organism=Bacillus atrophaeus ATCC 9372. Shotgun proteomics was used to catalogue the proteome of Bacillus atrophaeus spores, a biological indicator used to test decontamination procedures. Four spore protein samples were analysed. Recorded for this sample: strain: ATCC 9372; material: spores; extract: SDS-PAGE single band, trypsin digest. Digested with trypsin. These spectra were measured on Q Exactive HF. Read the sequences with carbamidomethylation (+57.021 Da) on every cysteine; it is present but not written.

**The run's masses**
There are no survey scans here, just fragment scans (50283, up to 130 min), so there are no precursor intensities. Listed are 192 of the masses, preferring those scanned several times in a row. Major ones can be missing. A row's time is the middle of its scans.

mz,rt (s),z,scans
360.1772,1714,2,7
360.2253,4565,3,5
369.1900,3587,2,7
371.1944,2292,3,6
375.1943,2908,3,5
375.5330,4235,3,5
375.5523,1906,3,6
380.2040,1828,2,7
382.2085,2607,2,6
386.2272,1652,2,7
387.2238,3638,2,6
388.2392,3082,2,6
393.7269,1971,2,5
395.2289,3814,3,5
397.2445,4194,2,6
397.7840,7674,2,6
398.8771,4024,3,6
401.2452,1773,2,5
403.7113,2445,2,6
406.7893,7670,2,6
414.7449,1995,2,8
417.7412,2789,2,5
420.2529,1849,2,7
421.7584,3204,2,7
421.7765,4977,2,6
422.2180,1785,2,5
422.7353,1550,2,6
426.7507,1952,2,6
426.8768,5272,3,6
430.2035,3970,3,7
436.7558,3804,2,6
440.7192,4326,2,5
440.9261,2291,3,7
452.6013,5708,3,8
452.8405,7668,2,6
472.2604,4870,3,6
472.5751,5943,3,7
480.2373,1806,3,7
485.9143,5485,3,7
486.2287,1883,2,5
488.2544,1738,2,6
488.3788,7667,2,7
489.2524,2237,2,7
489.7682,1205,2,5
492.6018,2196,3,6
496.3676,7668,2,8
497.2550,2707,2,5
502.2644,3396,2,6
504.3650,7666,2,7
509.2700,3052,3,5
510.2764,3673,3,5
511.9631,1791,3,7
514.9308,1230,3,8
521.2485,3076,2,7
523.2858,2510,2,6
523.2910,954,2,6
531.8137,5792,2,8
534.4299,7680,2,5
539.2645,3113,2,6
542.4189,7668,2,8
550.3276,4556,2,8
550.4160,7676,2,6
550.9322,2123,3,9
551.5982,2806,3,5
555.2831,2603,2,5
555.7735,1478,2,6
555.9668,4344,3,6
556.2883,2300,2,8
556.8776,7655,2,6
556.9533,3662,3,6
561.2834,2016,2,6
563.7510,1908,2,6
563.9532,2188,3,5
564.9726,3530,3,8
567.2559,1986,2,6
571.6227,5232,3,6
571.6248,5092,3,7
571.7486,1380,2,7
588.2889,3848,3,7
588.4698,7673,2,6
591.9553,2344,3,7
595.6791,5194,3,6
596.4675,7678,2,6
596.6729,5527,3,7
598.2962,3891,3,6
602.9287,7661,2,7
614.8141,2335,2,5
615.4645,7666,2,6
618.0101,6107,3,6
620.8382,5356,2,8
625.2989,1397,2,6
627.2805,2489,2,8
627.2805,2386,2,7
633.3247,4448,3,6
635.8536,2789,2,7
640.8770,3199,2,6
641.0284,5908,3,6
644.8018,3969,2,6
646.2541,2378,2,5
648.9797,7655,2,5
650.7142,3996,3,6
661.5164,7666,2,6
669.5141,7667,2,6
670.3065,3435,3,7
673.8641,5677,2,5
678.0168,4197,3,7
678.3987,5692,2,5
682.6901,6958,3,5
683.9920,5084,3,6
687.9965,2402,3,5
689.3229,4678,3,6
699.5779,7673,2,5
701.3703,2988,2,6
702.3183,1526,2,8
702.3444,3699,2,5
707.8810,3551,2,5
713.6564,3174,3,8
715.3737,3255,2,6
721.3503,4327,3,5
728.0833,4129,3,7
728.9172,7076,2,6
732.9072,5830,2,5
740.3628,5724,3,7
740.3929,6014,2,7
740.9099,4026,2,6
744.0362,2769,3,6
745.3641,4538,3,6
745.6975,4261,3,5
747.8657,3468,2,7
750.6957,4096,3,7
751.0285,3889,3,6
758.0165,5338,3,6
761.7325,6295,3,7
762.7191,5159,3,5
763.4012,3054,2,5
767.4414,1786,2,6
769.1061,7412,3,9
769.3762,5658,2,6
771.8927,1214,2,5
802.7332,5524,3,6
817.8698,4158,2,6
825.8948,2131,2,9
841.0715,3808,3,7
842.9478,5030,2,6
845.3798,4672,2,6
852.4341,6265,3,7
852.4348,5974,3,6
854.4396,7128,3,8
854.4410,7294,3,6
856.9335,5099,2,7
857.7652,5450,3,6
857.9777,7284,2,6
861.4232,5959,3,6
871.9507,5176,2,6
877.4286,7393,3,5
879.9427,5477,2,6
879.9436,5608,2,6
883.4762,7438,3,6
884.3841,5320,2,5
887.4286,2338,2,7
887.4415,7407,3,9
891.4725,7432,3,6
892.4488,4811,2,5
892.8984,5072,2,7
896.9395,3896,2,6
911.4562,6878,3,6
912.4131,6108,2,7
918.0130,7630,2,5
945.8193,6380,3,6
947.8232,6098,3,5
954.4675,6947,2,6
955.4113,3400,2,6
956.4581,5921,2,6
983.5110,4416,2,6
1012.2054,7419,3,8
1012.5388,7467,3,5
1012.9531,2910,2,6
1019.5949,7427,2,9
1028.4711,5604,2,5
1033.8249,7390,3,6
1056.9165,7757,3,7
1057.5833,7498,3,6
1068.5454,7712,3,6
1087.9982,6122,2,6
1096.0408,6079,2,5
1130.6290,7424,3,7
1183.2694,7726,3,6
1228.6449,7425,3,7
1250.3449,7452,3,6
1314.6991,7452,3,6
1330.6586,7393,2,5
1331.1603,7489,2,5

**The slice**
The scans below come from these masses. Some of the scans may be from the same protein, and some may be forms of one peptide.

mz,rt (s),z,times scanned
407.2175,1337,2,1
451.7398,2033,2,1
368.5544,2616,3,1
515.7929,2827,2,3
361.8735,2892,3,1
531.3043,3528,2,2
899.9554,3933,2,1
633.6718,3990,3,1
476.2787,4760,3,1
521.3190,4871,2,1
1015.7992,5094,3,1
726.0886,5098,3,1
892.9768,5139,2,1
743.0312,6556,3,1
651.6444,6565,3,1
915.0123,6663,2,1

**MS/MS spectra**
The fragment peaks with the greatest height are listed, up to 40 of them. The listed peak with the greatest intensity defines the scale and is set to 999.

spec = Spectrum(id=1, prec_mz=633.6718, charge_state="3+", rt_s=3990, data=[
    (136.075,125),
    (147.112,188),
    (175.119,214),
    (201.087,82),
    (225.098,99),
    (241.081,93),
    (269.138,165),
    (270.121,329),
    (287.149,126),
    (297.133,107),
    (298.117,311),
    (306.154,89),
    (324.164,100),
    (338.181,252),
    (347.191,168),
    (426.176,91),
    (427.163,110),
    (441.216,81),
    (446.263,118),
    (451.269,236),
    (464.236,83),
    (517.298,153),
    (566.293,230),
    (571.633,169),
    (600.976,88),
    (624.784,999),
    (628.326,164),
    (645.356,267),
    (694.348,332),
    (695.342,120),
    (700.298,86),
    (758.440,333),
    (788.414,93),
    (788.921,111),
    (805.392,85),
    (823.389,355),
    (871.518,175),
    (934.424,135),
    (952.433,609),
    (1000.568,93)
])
Peak assignments:
y1: 147.112
b3-H2O: 306.154
b3: 324.164
y3: 347.191
b8-H2O++: 441.216
y4: 446.263
y5: 517.298
y15+++: 571.633
y6-NH3: 628.326
y6: 645.356
b6: 700.298
y7: 758.440
y14++: 788.414
y14++ 13C: 788.921
y8: 871.518
y9: 1000.568
Rank 1: VSHFNDKAELLQAVAEK (99%)
Another precursor seems to contribute: QWEEQDIYR/2 at m/z 633.79, with y1 175.119, y2 338.181, y4 566.293, y5 694.348, y6 823.389, y7 952.433

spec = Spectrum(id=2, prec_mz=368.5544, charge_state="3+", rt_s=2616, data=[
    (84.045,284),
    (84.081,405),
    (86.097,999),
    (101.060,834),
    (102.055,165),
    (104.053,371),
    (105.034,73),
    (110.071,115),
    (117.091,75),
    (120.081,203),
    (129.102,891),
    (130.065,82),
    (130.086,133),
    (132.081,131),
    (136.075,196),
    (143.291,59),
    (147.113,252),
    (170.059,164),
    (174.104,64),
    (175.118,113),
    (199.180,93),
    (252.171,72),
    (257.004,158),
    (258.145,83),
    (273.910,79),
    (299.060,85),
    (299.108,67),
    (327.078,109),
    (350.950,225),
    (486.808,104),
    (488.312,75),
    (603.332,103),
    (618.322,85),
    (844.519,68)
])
Peak assignments:
imm(E-H2O): 84.045
imm(K-NH3): 84.081
imm(L/I): 86.097
imm(E): 102.055
imm(M): 104.053
y1-H2O: 129.102
y1-NH3: 130.086
y1: 147.113
y2-H2O: 258.145
y8++: 486.808
y4: 488.312
y5: 603.332
y7: 844.519
Rank 1: MKLKDLVEK (95%)

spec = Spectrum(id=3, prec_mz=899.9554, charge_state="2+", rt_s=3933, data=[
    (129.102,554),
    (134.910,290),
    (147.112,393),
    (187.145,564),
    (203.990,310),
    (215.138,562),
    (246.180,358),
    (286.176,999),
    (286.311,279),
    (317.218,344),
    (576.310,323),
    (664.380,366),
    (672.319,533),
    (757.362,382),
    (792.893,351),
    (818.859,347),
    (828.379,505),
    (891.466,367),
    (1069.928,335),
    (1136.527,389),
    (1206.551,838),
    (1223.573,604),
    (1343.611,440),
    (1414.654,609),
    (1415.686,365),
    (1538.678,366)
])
Peak assignments:
y1-H2O: 129.102
y1: 147.112
a2: 187.145
b2: 215.138
y2: 246.180
b3: 286.176
y3: 317.218
y5: 576.310
b7: 664.380
y12++: 672.319
y14++: 757.362
y15++: 792.893
y8: 891.466
y11: 1206.551
b12: 1223.573
y12: 1343.611
y13: 1414.654
Rank 1: TIAVAHAEDSEVMQAVK (99%)

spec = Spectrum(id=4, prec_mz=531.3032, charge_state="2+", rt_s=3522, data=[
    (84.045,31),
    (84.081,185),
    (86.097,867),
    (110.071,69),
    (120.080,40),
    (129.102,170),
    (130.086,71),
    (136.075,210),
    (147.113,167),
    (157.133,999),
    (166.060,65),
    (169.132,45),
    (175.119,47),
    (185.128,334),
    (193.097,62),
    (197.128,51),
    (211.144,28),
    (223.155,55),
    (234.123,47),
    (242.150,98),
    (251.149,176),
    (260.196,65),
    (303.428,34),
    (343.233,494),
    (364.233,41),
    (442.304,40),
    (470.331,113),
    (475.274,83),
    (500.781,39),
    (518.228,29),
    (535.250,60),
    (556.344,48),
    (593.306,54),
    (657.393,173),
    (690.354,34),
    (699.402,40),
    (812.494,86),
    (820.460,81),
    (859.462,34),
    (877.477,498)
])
Peak assignments:
imm(K-NH3): 84.081
imm(L/I): 86.097
y1-H2O: 129.102
y1-NH3: 130.086
imm(Y): 136.075
y1: 147.113
a2: 157.133
int VP-CO: 169.132
b2: 185.128
int VP: 197.128
b3: 242.150
y3: 343.233
y4: 442.304
y5: 556.344
y6: 657.393
y7: 820.460
y8-H2O: 859.462
y8: 877.477
Rank 1: ALGYTNVPVK (99%)

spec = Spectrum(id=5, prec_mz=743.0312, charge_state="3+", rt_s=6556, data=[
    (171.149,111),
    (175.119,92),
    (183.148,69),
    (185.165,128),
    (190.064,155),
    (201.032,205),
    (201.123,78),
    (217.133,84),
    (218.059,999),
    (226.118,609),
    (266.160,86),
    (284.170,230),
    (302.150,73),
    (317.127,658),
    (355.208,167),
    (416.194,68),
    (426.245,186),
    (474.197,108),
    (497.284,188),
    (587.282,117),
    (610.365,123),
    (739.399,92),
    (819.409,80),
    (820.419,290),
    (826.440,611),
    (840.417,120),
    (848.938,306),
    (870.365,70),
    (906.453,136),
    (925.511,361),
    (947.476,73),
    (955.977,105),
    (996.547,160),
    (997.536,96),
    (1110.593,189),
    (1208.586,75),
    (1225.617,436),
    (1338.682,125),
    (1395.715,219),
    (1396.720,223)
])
Peak assignments:
a2: 190.064
b2: 218.059
y2-H2O: 266.160
y2: 284.170
int GPF: 302.150
b3: 317.127
y3: 355.208
b4: 416.194
y4: 426.245
int CVVD: 474.197
y5: 497.284
y6: 610.365
y7: 739.399
y16++: 820.419
y8: 826.440
y17-NH3++: 840.417
y17++: 848.938
y18++: 906.453
y9: 925.511
y19-NH3++: 947.476
y19++: 955.977
y10: 996.547
y11: 1110.593
y12-NH3: 1208.586
y12: 1225.617
y13: 1338.682
y14: 1395.715
y14 13C: 1396.720
Rank 1: GCVVDGPFGLDNAVSELAAAHK (99%)

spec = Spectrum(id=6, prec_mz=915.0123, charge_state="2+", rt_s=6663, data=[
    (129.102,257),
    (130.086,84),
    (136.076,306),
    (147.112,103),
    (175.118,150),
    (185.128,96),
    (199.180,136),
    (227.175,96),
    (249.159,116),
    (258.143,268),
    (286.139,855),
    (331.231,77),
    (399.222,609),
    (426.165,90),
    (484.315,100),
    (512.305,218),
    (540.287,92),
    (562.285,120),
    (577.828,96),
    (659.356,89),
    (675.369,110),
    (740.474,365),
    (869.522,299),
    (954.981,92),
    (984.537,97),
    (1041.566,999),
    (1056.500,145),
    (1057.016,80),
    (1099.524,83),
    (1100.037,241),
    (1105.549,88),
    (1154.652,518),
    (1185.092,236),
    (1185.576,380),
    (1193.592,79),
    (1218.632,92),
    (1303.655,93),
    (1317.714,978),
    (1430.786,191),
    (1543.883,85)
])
Peak assignments:
imm(Y): 136.076
y1: 175.118
int IL-CO: 199.180
int IL: 227.175
a3: 258.143
b3: 286.139
b4: 399.222
a5: 484.315
b5: 512.305
y10++: 577.828
y11++: 659.356
b6: 675.369
y6: 740.474
y7: 869.522
y8: 984.537
y9: 1041.566
y10: 1154.652
y11: 1317.714
y12: 1430.786
y13: 1543.883
Rank 1: DGILIYIGDEPLLNKR (99%)

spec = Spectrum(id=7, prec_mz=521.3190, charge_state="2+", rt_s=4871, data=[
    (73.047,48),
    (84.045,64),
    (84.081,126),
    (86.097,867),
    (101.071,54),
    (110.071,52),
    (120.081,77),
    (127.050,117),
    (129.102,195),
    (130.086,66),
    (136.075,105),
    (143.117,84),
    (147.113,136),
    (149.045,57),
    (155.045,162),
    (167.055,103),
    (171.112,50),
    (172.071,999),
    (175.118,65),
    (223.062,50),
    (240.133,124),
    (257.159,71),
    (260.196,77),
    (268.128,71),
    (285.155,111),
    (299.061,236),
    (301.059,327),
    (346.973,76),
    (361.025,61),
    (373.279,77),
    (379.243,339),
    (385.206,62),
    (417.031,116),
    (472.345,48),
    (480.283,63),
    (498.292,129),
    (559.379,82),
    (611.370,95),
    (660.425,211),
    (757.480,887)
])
Peak assignments:
imm(K-NH3): 84.081
imm(L/I): 86.097
y1-H2O: 129.102
y1-NH3: 130.086
y1: 147.113
b2-NH3: 155.045
b2: 172.071
a3: 257.159
y2: 260.196
b3-NH3: 268.128
b3: 285.155
y3: 373.279
y7++: 379.243
int PTSV: 385.206
y4: 472.345
int PTSVL: 498.292
y5: 559.379
int PTSVLL: 611.370
y6: 660.425
y7: 757.480
Rank 1: GNLPTSVLLK (99%)

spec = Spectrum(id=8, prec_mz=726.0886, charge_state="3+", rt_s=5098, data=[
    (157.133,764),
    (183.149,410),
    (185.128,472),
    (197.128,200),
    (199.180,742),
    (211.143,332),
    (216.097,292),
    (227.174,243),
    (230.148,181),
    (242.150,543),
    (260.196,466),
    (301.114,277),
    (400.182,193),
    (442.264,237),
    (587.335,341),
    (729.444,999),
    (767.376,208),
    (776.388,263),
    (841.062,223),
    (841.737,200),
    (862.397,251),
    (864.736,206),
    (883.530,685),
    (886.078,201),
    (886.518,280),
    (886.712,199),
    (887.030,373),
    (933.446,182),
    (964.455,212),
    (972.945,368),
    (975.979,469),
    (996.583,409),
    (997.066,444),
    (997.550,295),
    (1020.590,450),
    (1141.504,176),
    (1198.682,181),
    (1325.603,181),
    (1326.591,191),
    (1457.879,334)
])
Relative to scan 4, the neutral mass is about 1114.65 Da heavier. The peaks in common include that scan's b2 and b3. Moved by the same mass: that scan's y3 to 1457.879 (y13 here).
Peak assignments:
a2: 157.133
b2: 185.128
int VP: 197.128
int TN: 216.097
b3: 242.150
y2: 260.196
y8++: 442.264
y13++: 729.444
y8: 883.530
y16++: 886.518
y9: 1020.590
y13: 1457.879
Rank 1: ALGYTNVPVKLHPEVQAVLK (90%)

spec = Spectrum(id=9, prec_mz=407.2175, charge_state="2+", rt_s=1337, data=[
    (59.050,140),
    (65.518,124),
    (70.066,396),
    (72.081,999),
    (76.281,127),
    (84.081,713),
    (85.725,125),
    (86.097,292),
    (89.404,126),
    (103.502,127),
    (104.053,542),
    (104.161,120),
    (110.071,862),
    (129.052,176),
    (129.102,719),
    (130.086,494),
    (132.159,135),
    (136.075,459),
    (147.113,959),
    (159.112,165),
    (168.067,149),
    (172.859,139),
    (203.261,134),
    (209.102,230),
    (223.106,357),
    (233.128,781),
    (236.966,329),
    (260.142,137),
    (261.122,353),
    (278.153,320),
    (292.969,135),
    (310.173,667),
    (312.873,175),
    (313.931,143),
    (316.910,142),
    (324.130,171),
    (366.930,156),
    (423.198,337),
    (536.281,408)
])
Peak assignments:
imm(V): 72.081
imm(K-NH3): 84.081
imm(L/I): 86.097
imm(M): 104.053
imm(H): 110.071
y1-H2O: 129.102
y1-NH3: 130.086
y1: 147.113
b2: 209.102
y2-H2O: 260.142
y2: 278.153
b3: 324.130
b4: 423.198
b5: 536.281
Rank 1: HADVLMK (99%)

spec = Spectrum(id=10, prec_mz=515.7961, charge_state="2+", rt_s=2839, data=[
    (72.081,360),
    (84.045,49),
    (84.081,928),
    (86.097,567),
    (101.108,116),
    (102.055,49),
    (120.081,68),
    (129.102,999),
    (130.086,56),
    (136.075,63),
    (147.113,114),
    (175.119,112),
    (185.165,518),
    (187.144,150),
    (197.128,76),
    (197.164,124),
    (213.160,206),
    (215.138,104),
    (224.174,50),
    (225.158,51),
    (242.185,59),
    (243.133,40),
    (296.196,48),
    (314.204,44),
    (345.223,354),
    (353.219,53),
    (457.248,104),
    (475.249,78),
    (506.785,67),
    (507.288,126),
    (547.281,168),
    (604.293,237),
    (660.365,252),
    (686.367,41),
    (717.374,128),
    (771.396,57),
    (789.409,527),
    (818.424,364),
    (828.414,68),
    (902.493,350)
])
Peak assignments:
imm(E-H2O): 84.045
imm(K-NH3): 84.081
imm(L/I): 86.097
a1: 101.108
imm(E): 102.055
y1: 175.119
b2-H2O: 224.174
b2-NH3: 225.158
b2: 242.185
y3: 345.223
b3-H2O: 353.219
precursor-H2O++: 506.785
precursor-NH3++: 507.288
y5: 547.281
y6: 660.365
b6: 686.367
y7-H2O: 771.396
y7: 789.409
y8: 902.493
Rank 1: KLELSDGIR (99%)
Another precursor seems to contribute: VLTIEEQAK/2 at m/z 515.79, with y1 147.113, b2 213.160, b3 314.204, y4 475.249, y5 604.293, y6 717.374, y7 818.424

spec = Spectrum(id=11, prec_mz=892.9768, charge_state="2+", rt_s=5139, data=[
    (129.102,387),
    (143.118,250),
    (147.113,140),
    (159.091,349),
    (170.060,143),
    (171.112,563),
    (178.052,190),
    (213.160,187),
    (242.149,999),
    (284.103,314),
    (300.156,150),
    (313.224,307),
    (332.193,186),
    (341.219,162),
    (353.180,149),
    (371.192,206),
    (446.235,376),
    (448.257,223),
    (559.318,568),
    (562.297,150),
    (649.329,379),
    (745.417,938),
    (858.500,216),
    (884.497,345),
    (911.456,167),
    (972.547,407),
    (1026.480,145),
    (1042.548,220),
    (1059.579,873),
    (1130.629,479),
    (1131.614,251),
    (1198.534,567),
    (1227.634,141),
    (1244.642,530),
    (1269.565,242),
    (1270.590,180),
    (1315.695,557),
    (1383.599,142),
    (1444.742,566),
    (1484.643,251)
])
Peak assignments:
y1-H2O: 129.102
a2: 143.118
y1: 147.113
b2: 171.112
int VL: 213.160
b3: 242.149
int AVE: 300.156
a4: 313.224
y3: 332.193
b4: 341.219
int AVEA: 371.192
y4: 446.235
y5: 559.318
y7: 745.417
y8: 858.500
y9: 972.547
y10-NH3: 1042.548
y10: 1059.579
y11: 1130.629
y12-NH3: 1227.634
y13: 1315.695
y14: 1444.742
Rank 1: GLAVEANASNISVLNGQK (99%)
Another precursor seems to contribute: WNTNAGDDYVSNGPFK/2 at m/z 892.90, with y4 448.257, y5 562.297, y6 649.329, y8 911.456, y11 1198.534, y12 1269.565

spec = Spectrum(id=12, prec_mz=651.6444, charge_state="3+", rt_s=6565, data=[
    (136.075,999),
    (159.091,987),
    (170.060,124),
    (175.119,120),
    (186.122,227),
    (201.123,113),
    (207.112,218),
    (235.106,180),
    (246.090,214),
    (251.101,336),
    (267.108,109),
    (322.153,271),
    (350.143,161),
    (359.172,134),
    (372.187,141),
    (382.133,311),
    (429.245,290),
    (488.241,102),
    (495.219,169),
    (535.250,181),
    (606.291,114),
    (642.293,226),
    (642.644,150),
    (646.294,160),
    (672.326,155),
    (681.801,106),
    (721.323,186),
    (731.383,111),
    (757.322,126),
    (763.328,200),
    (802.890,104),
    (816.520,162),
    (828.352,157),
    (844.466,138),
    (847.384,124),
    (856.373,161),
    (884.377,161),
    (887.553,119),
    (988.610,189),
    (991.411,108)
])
Peak assignments: none made
Rank 1: not identified

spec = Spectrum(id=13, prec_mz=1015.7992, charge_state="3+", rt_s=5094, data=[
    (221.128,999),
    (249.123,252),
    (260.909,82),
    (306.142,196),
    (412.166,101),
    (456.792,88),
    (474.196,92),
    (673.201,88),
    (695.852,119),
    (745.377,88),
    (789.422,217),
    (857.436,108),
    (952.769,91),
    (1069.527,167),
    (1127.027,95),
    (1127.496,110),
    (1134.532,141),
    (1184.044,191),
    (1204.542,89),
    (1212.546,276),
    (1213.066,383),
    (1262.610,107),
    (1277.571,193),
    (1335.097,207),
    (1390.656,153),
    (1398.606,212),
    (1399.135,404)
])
Peak assignments:
a2: 221.128
b2: 249.123
b3: 306.142
b5-H2O: 474.196
y12++: 695.852
y13++: 745.377
y7: 789.422
y18++: 1069.527
y19++: 1127.027
y10: 1134.532
y20++: 1184.044
y21++: 1212.546
y11: 1262.610
y25++: 1398.606
Rank 1: TFGADEGNDYQLEDVKQTEDGTHFSIK as its M+1 isotope (75%) / TFGADEGN[+0.9840]DYQLEDVKQTEDGTHFSIK (15%)
A deamidated peptide is hard to tell from a heavier isotope of the unmodified one.

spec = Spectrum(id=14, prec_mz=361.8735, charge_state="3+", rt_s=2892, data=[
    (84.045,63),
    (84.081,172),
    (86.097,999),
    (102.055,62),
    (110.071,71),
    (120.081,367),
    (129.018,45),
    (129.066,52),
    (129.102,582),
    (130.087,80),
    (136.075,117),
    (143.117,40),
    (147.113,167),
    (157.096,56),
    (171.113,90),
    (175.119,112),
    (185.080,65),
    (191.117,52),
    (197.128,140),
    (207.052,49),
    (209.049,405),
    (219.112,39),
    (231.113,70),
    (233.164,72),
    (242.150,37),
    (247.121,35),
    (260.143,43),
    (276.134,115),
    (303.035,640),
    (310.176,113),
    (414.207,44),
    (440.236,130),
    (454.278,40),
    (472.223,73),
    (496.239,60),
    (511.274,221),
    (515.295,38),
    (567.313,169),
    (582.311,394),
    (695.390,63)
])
Peak assignments:
imm(L/I): 86.097
imm(H): 110.071
imm(F): 120.081
int GA: 129.066
a2: 143.117
b2: 171.113
y1: 175.119
int AF-CO: 191.117
int AF: 219.112
b3: 242.150
int GAF: 276.134
y4: 440.236
y5: 511.274
y6: 582.311
y7: 695.390
Rank 1: LGAFIAAGAHR (99%)

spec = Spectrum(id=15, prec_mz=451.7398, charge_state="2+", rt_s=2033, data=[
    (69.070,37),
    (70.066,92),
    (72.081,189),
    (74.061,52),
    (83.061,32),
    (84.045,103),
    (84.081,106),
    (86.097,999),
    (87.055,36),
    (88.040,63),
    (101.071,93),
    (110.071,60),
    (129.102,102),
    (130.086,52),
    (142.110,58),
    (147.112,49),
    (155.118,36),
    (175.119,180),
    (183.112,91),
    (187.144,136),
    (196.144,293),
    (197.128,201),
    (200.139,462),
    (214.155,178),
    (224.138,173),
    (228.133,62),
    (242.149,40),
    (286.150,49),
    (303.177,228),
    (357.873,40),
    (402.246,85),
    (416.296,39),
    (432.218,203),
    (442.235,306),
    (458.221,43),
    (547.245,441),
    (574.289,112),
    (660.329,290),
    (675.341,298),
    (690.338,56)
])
Peak assignments:
imm(V): 72.081
imm(T): 74.061
imm(L/I): 86.097
a1: 87.055
imm(D): 88.040
y1: 175.119
a2: 200.139
b2: 228.133
y3-NH3: 286.150
y3: 303.177
y4: 402.246
y6: 574.289
y7: 675.341
Rank 1: NITGDVAGR (80%) / QLIDEQR as its M+1 isotope (15%)
More than one sequence is compatible with the scan.

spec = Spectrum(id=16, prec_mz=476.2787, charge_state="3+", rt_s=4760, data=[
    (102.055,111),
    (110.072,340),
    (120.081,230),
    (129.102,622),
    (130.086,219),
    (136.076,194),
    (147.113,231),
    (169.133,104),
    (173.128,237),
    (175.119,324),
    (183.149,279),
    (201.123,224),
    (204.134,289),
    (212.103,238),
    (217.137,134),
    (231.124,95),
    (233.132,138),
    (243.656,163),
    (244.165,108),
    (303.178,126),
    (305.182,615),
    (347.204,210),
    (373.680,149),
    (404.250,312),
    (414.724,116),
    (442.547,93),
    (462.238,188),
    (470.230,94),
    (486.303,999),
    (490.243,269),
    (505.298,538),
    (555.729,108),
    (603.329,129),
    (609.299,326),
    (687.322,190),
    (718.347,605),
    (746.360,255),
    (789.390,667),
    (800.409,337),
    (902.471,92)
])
Peak assignments: none made
Rank 1: unknown

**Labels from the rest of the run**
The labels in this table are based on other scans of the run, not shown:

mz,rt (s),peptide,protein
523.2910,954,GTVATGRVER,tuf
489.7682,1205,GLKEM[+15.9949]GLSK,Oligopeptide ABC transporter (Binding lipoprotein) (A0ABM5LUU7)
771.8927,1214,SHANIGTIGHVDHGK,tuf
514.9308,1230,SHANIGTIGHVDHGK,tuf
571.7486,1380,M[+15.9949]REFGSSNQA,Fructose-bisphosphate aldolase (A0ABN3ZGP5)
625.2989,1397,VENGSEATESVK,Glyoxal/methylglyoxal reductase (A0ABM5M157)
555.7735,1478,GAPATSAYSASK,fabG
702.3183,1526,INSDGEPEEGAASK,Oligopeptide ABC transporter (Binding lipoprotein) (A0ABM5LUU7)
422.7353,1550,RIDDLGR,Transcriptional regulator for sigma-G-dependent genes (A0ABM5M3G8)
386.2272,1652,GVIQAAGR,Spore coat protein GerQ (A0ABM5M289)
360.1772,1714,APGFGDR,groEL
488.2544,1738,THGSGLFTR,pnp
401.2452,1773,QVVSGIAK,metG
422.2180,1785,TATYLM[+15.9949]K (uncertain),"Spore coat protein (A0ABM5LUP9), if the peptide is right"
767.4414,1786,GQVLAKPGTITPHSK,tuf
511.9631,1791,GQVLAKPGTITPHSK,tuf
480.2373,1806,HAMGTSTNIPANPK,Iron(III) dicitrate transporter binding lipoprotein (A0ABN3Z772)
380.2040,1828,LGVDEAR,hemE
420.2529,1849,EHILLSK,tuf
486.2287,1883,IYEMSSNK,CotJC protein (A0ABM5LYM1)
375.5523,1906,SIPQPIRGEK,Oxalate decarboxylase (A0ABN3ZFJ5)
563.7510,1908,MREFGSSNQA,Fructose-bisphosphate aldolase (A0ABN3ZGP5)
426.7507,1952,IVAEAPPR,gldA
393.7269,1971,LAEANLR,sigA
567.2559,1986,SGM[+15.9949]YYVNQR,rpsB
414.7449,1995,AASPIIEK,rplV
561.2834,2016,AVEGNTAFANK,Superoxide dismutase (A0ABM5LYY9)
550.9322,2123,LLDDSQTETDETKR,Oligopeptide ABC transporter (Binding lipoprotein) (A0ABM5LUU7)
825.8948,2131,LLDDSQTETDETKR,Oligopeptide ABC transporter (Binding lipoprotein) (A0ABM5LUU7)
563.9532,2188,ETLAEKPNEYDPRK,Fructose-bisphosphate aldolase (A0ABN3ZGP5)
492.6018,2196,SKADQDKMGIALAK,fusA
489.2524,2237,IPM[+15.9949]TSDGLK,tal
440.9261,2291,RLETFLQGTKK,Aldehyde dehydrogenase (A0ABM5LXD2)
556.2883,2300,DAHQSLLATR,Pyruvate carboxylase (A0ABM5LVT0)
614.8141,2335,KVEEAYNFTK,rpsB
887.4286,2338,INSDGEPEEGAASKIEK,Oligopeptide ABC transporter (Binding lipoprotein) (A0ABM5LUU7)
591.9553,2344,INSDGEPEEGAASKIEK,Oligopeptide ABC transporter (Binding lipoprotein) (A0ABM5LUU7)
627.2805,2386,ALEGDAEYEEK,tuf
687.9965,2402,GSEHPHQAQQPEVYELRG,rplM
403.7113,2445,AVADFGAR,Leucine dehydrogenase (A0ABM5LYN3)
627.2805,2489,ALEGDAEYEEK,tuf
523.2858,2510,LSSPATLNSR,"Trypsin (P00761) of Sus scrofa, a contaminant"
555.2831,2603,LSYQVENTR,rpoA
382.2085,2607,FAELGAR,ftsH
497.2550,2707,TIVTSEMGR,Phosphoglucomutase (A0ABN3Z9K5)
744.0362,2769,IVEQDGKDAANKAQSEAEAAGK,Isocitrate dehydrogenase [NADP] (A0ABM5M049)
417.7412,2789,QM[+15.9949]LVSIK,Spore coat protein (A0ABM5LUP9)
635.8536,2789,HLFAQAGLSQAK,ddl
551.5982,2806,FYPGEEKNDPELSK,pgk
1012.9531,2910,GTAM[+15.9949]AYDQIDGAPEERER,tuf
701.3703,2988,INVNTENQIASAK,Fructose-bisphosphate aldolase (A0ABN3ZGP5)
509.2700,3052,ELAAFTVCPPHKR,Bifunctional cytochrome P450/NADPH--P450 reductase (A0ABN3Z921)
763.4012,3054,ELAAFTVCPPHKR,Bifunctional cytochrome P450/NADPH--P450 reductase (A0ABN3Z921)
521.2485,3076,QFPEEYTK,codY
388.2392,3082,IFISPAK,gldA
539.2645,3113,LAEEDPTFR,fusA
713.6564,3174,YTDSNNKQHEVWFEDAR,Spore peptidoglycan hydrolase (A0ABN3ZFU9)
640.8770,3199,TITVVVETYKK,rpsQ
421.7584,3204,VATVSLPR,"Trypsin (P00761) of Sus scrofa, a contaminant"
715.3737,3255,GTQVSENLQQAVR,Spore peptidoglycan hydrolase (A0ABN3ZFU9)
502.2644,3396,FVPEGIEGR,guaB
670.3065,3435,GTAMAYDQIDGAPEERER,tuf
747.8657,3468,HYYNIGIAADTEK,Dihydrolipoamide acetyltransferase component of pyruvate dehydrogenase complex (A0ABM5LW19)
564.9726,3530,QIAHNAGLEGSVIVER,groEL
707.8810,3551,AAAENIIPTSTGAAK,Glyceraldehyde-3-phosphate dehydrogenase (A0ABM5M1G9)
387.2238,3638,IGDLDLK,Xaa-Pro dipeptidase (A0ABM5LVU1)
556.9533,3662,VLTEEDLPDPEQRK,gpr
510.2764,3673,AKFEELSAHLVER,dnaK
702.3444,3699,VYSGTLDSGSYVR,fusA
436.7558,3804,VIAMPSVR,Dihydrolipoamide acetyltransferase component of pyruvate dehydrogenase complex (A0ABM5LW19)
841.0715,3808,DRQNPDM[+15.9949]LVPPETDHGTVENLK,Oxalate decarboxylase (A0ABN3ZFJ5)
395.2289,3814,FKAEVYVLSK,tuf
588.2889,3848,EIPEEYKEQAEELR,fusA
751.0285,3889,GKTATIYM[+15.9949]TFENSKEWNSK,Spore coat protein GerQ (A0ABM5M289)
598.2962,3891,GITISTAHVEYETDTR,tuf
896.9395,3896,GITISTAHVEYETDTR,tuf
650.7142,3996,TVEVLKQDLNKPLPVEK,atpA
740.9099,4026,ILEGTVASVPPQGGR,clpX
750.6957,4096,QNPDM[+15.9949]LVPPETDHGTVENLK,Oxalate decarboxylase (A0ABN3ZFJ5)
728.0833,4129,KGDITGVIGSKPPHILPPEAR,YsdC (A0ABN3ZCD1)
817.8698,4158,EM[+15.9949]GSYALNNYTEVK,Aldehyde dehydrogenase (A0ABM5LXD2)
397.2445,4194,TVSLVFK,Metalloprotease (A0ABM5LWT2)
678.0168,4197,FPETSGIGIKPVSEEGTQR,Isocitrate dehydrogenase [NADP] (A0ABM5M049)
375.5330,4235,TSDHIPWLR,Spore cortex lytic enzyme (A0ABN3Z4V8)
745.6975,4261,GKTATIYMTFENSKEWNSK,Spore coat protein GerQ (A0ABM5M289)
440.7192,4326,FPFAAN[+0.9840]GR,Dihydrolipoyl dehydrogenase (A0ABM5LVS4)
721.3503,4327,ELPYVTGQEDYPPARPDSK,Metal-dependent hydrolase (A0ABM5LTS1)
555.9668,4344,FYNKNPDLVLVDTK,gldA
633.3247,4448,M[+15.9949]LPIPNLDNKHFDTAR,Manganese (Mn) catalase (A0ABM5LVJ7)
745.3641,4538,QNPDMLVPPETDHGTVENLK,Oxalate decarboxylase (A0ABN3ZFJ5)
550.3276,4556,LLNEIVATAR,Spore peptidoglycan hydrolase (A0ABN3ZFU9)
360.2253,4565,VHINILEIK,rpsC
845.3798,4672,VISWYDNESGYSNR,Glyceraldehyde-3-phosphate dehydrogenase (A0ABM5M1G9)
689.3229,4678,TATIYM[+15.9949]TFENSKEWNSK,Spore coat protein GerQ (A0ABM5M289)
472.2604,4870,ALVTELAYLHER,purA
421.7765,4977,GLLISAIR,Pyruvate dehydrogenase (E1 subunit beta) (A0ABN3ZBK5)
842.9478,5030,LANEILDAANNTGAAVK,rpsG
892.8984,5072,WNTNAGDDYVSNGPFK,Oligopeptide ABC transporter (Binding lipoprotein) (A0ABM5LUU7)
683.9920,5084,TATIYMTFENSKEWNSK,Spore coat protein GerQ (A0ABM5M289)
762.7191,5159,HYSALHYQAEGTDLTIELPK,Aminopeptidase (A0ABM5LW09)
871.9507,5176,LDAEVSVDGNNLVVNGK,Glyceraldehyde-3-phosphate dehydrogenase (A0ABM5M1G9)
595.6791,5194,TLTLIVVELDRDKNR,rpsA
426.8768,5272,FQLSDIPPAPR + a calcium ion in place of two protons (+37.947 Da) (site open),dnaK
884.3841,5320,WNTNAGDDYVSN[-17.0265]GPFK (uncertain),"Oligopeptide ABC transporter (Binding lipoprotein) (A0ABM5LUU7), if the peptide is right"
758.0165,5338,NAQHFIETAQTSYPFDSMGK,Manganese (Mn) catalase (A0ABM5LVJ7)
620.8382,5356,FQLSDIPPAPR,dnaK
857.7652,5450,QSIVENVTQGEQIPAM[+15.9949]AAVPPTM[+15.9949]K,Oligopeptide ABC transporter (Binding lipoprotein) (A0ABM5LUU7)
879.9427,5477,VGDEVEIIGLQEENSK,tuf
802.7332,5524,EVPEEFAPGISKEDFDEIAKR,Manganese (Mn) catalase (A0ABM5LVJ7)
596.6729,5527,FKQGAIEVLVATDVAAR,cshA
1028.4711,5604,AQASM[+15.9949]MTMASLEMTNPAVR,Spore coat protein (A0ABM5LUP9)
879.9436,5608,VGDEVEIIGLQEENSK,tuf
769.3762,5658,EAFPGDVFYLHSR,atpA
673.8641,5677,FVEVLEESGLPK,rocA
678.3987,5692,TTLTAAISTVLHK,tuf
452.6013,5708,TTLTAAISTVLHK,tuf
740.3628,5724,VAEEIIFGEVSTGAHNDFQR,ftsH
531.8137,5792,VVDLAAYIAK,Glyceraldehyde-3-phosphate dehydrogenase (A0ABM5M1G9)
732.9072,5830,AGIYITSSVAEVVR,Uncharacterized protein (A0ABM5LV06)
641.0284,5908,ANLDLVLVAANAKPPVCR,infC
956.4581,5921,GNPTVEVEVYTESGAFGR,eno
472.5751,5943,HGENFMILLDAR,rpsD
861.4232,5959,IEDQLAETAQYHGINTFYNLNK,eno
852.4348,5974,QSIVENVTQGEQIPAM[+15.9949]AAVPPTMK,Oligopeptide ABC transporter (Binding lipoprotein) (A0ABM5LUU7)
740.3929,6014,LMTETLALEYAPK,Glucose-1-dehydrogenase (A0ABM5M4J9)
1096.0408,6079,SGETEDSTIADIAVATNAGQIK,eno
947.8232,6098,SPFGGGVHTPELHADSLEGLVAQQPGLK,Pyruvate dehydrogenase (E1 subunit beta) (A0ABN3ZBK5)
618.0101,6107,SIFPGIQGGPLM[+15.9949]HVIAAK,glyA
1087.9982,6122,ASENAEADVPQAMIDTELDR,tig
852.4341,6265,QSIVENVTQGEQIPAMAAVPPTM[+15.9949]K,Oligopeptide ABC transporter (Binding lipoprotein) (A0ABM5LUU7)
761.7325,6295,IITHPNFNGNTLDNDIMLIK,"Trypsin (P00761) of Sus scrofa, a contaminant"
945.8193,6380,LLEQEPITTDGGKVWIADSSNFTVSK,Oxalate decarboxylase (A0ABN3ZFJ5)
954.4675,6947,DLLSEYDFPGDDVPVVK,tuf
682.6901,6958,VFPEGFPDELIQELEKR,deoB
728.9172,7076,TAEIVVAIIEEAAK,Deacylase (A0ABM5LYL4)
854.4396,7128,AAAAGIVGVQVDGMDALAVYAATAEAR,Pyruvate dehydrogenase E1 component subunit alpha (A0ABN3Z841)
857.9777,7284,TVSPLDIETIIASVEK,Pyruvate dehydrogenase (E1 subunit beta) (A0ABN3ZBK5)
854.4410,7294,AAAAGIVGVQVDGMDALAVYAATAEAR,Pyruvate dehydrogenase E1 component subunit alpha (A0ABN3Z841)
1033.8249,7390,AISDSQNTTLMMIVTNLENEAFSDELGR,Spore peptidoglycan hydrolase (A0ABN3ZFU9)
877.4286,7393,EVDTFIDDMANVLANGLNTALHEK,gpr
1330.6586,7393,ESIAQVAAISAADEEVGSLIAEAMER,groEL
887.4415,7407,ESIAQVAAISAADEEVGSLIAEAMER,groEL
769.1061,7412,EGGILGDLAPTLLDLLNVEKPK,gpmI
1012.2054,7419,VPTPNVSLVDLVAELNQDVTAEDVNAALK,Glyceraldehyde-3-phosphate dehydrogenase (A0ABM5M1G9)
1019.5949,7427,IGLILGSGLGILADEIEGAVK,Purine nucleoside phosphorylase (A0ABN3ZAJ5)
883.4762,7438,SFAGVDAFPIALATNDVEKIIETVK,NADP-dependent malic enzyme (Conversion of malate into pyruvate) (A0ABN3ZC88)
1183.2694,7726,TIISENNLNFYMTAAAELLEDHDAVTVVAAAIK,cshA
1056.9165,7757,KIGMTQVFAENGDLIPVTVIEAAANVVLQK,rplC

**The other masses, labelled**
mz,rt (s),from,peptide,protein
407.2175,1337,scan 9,HADVLMK,Phosphate butyryltransferase (A0ABM5LYY8)
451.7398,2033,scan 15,NITGDVAGR (uncertain),"Phosphate butyryltransferase (A0ABM5LYY8), if the peptide is right"
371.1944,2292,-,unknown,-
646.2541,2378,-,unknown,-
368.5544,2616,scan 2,MKLKDLVEK,Phosphate butyryltransferase (A0ABM5LYY8)
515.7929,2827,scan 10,KLELSDGIR,rplI
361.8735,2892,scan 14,LGAFIAAGAHR,murF
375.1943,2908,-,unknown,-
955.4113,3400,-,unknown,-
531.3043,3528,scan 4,ALGYTNVPVK,rplI
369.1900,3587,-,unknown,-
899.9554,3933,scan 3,TIAVAHAEDSEVMQAVK,Phosphate butyryltransferase (A0ABM5LYY8)
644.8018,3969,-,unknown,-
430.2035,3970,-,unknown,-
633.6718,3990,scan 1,VSHFNDKAELLQAVAEK,murF
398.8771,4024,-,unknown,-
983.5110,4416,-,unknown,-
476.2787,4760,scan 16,unknown,-
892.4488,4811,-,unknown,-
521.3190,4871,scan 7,GNLPTSVLLK,Phosphate butyryltransferase (A0ABM5LYY8)
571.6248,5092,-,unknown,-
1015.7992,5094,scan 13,TFGADEGNDYQLEDVKQTEDGTHFSIK as its M+1 isotope (uncertain),murF
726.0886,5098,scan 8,ALGYTNVPVKLHPEVQAVLK,rplI
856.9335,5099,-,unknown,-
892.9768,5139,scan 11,GLAVEANASNISVLNGQK,rplI
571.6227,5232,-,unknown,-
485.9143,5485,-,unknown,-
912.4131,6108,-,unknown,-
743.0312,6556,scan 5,GCVVDGPFGLDNAVSELAAAHK,Phosphate butyryltransferase (A0ABM5LYY8)
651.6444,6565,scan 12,unknown,-
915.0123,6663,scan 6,DGILIYIGDEPLLNKR,murF
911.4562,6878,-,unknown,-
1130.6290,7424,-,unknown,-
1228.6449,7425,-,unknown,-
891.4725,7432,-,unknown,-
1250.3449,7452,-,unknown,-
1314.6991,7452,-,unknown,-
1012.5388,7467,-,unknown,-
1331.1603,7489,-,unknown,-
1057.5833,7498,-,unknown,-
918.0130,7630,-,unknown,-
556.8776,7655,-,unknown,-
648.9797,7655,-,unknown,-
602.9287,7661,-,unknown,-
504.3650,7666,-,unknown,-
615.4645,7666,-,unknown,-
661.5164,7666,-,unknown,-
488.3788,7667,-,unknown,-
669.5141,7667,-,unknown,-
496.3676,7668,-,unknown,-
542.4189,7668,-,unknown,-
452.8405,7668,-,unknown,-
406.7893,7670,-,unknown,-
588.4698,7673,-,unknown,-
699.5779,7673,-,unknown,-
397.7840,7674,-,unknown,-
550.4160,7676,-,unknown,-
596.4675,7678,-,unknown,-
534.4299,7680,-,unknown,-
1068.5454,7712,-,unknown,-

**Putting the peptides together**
- Scans 1, 6, 13 and 14: 4 peptides of UDP-N-acetylmuramoyl-tripeptide--D-alanyl-D-alanine ligase (murF, A0ABM5M5L4). These scans cover residues 218-233, 241-267, 395-405 and 412-428 of its 455 residues.
- Scans 2, 3, 5, 7 and 9: 5 peptides of Phosphate butyryltransferase (BATR1942_10350, A0ABM5LYY8). These scans cover residues 1-9, 17-33, 89-105 and 205-226 of its 301 residues. Scan 15 may belong here too.
- Scans 4, 8, 10 and 11: 4 peptides of Large ribosomal subunit protein bL9 (rplI, A0ABM5M3A5). These scans cover residues 34-51 and 114-142 of its 149 residues.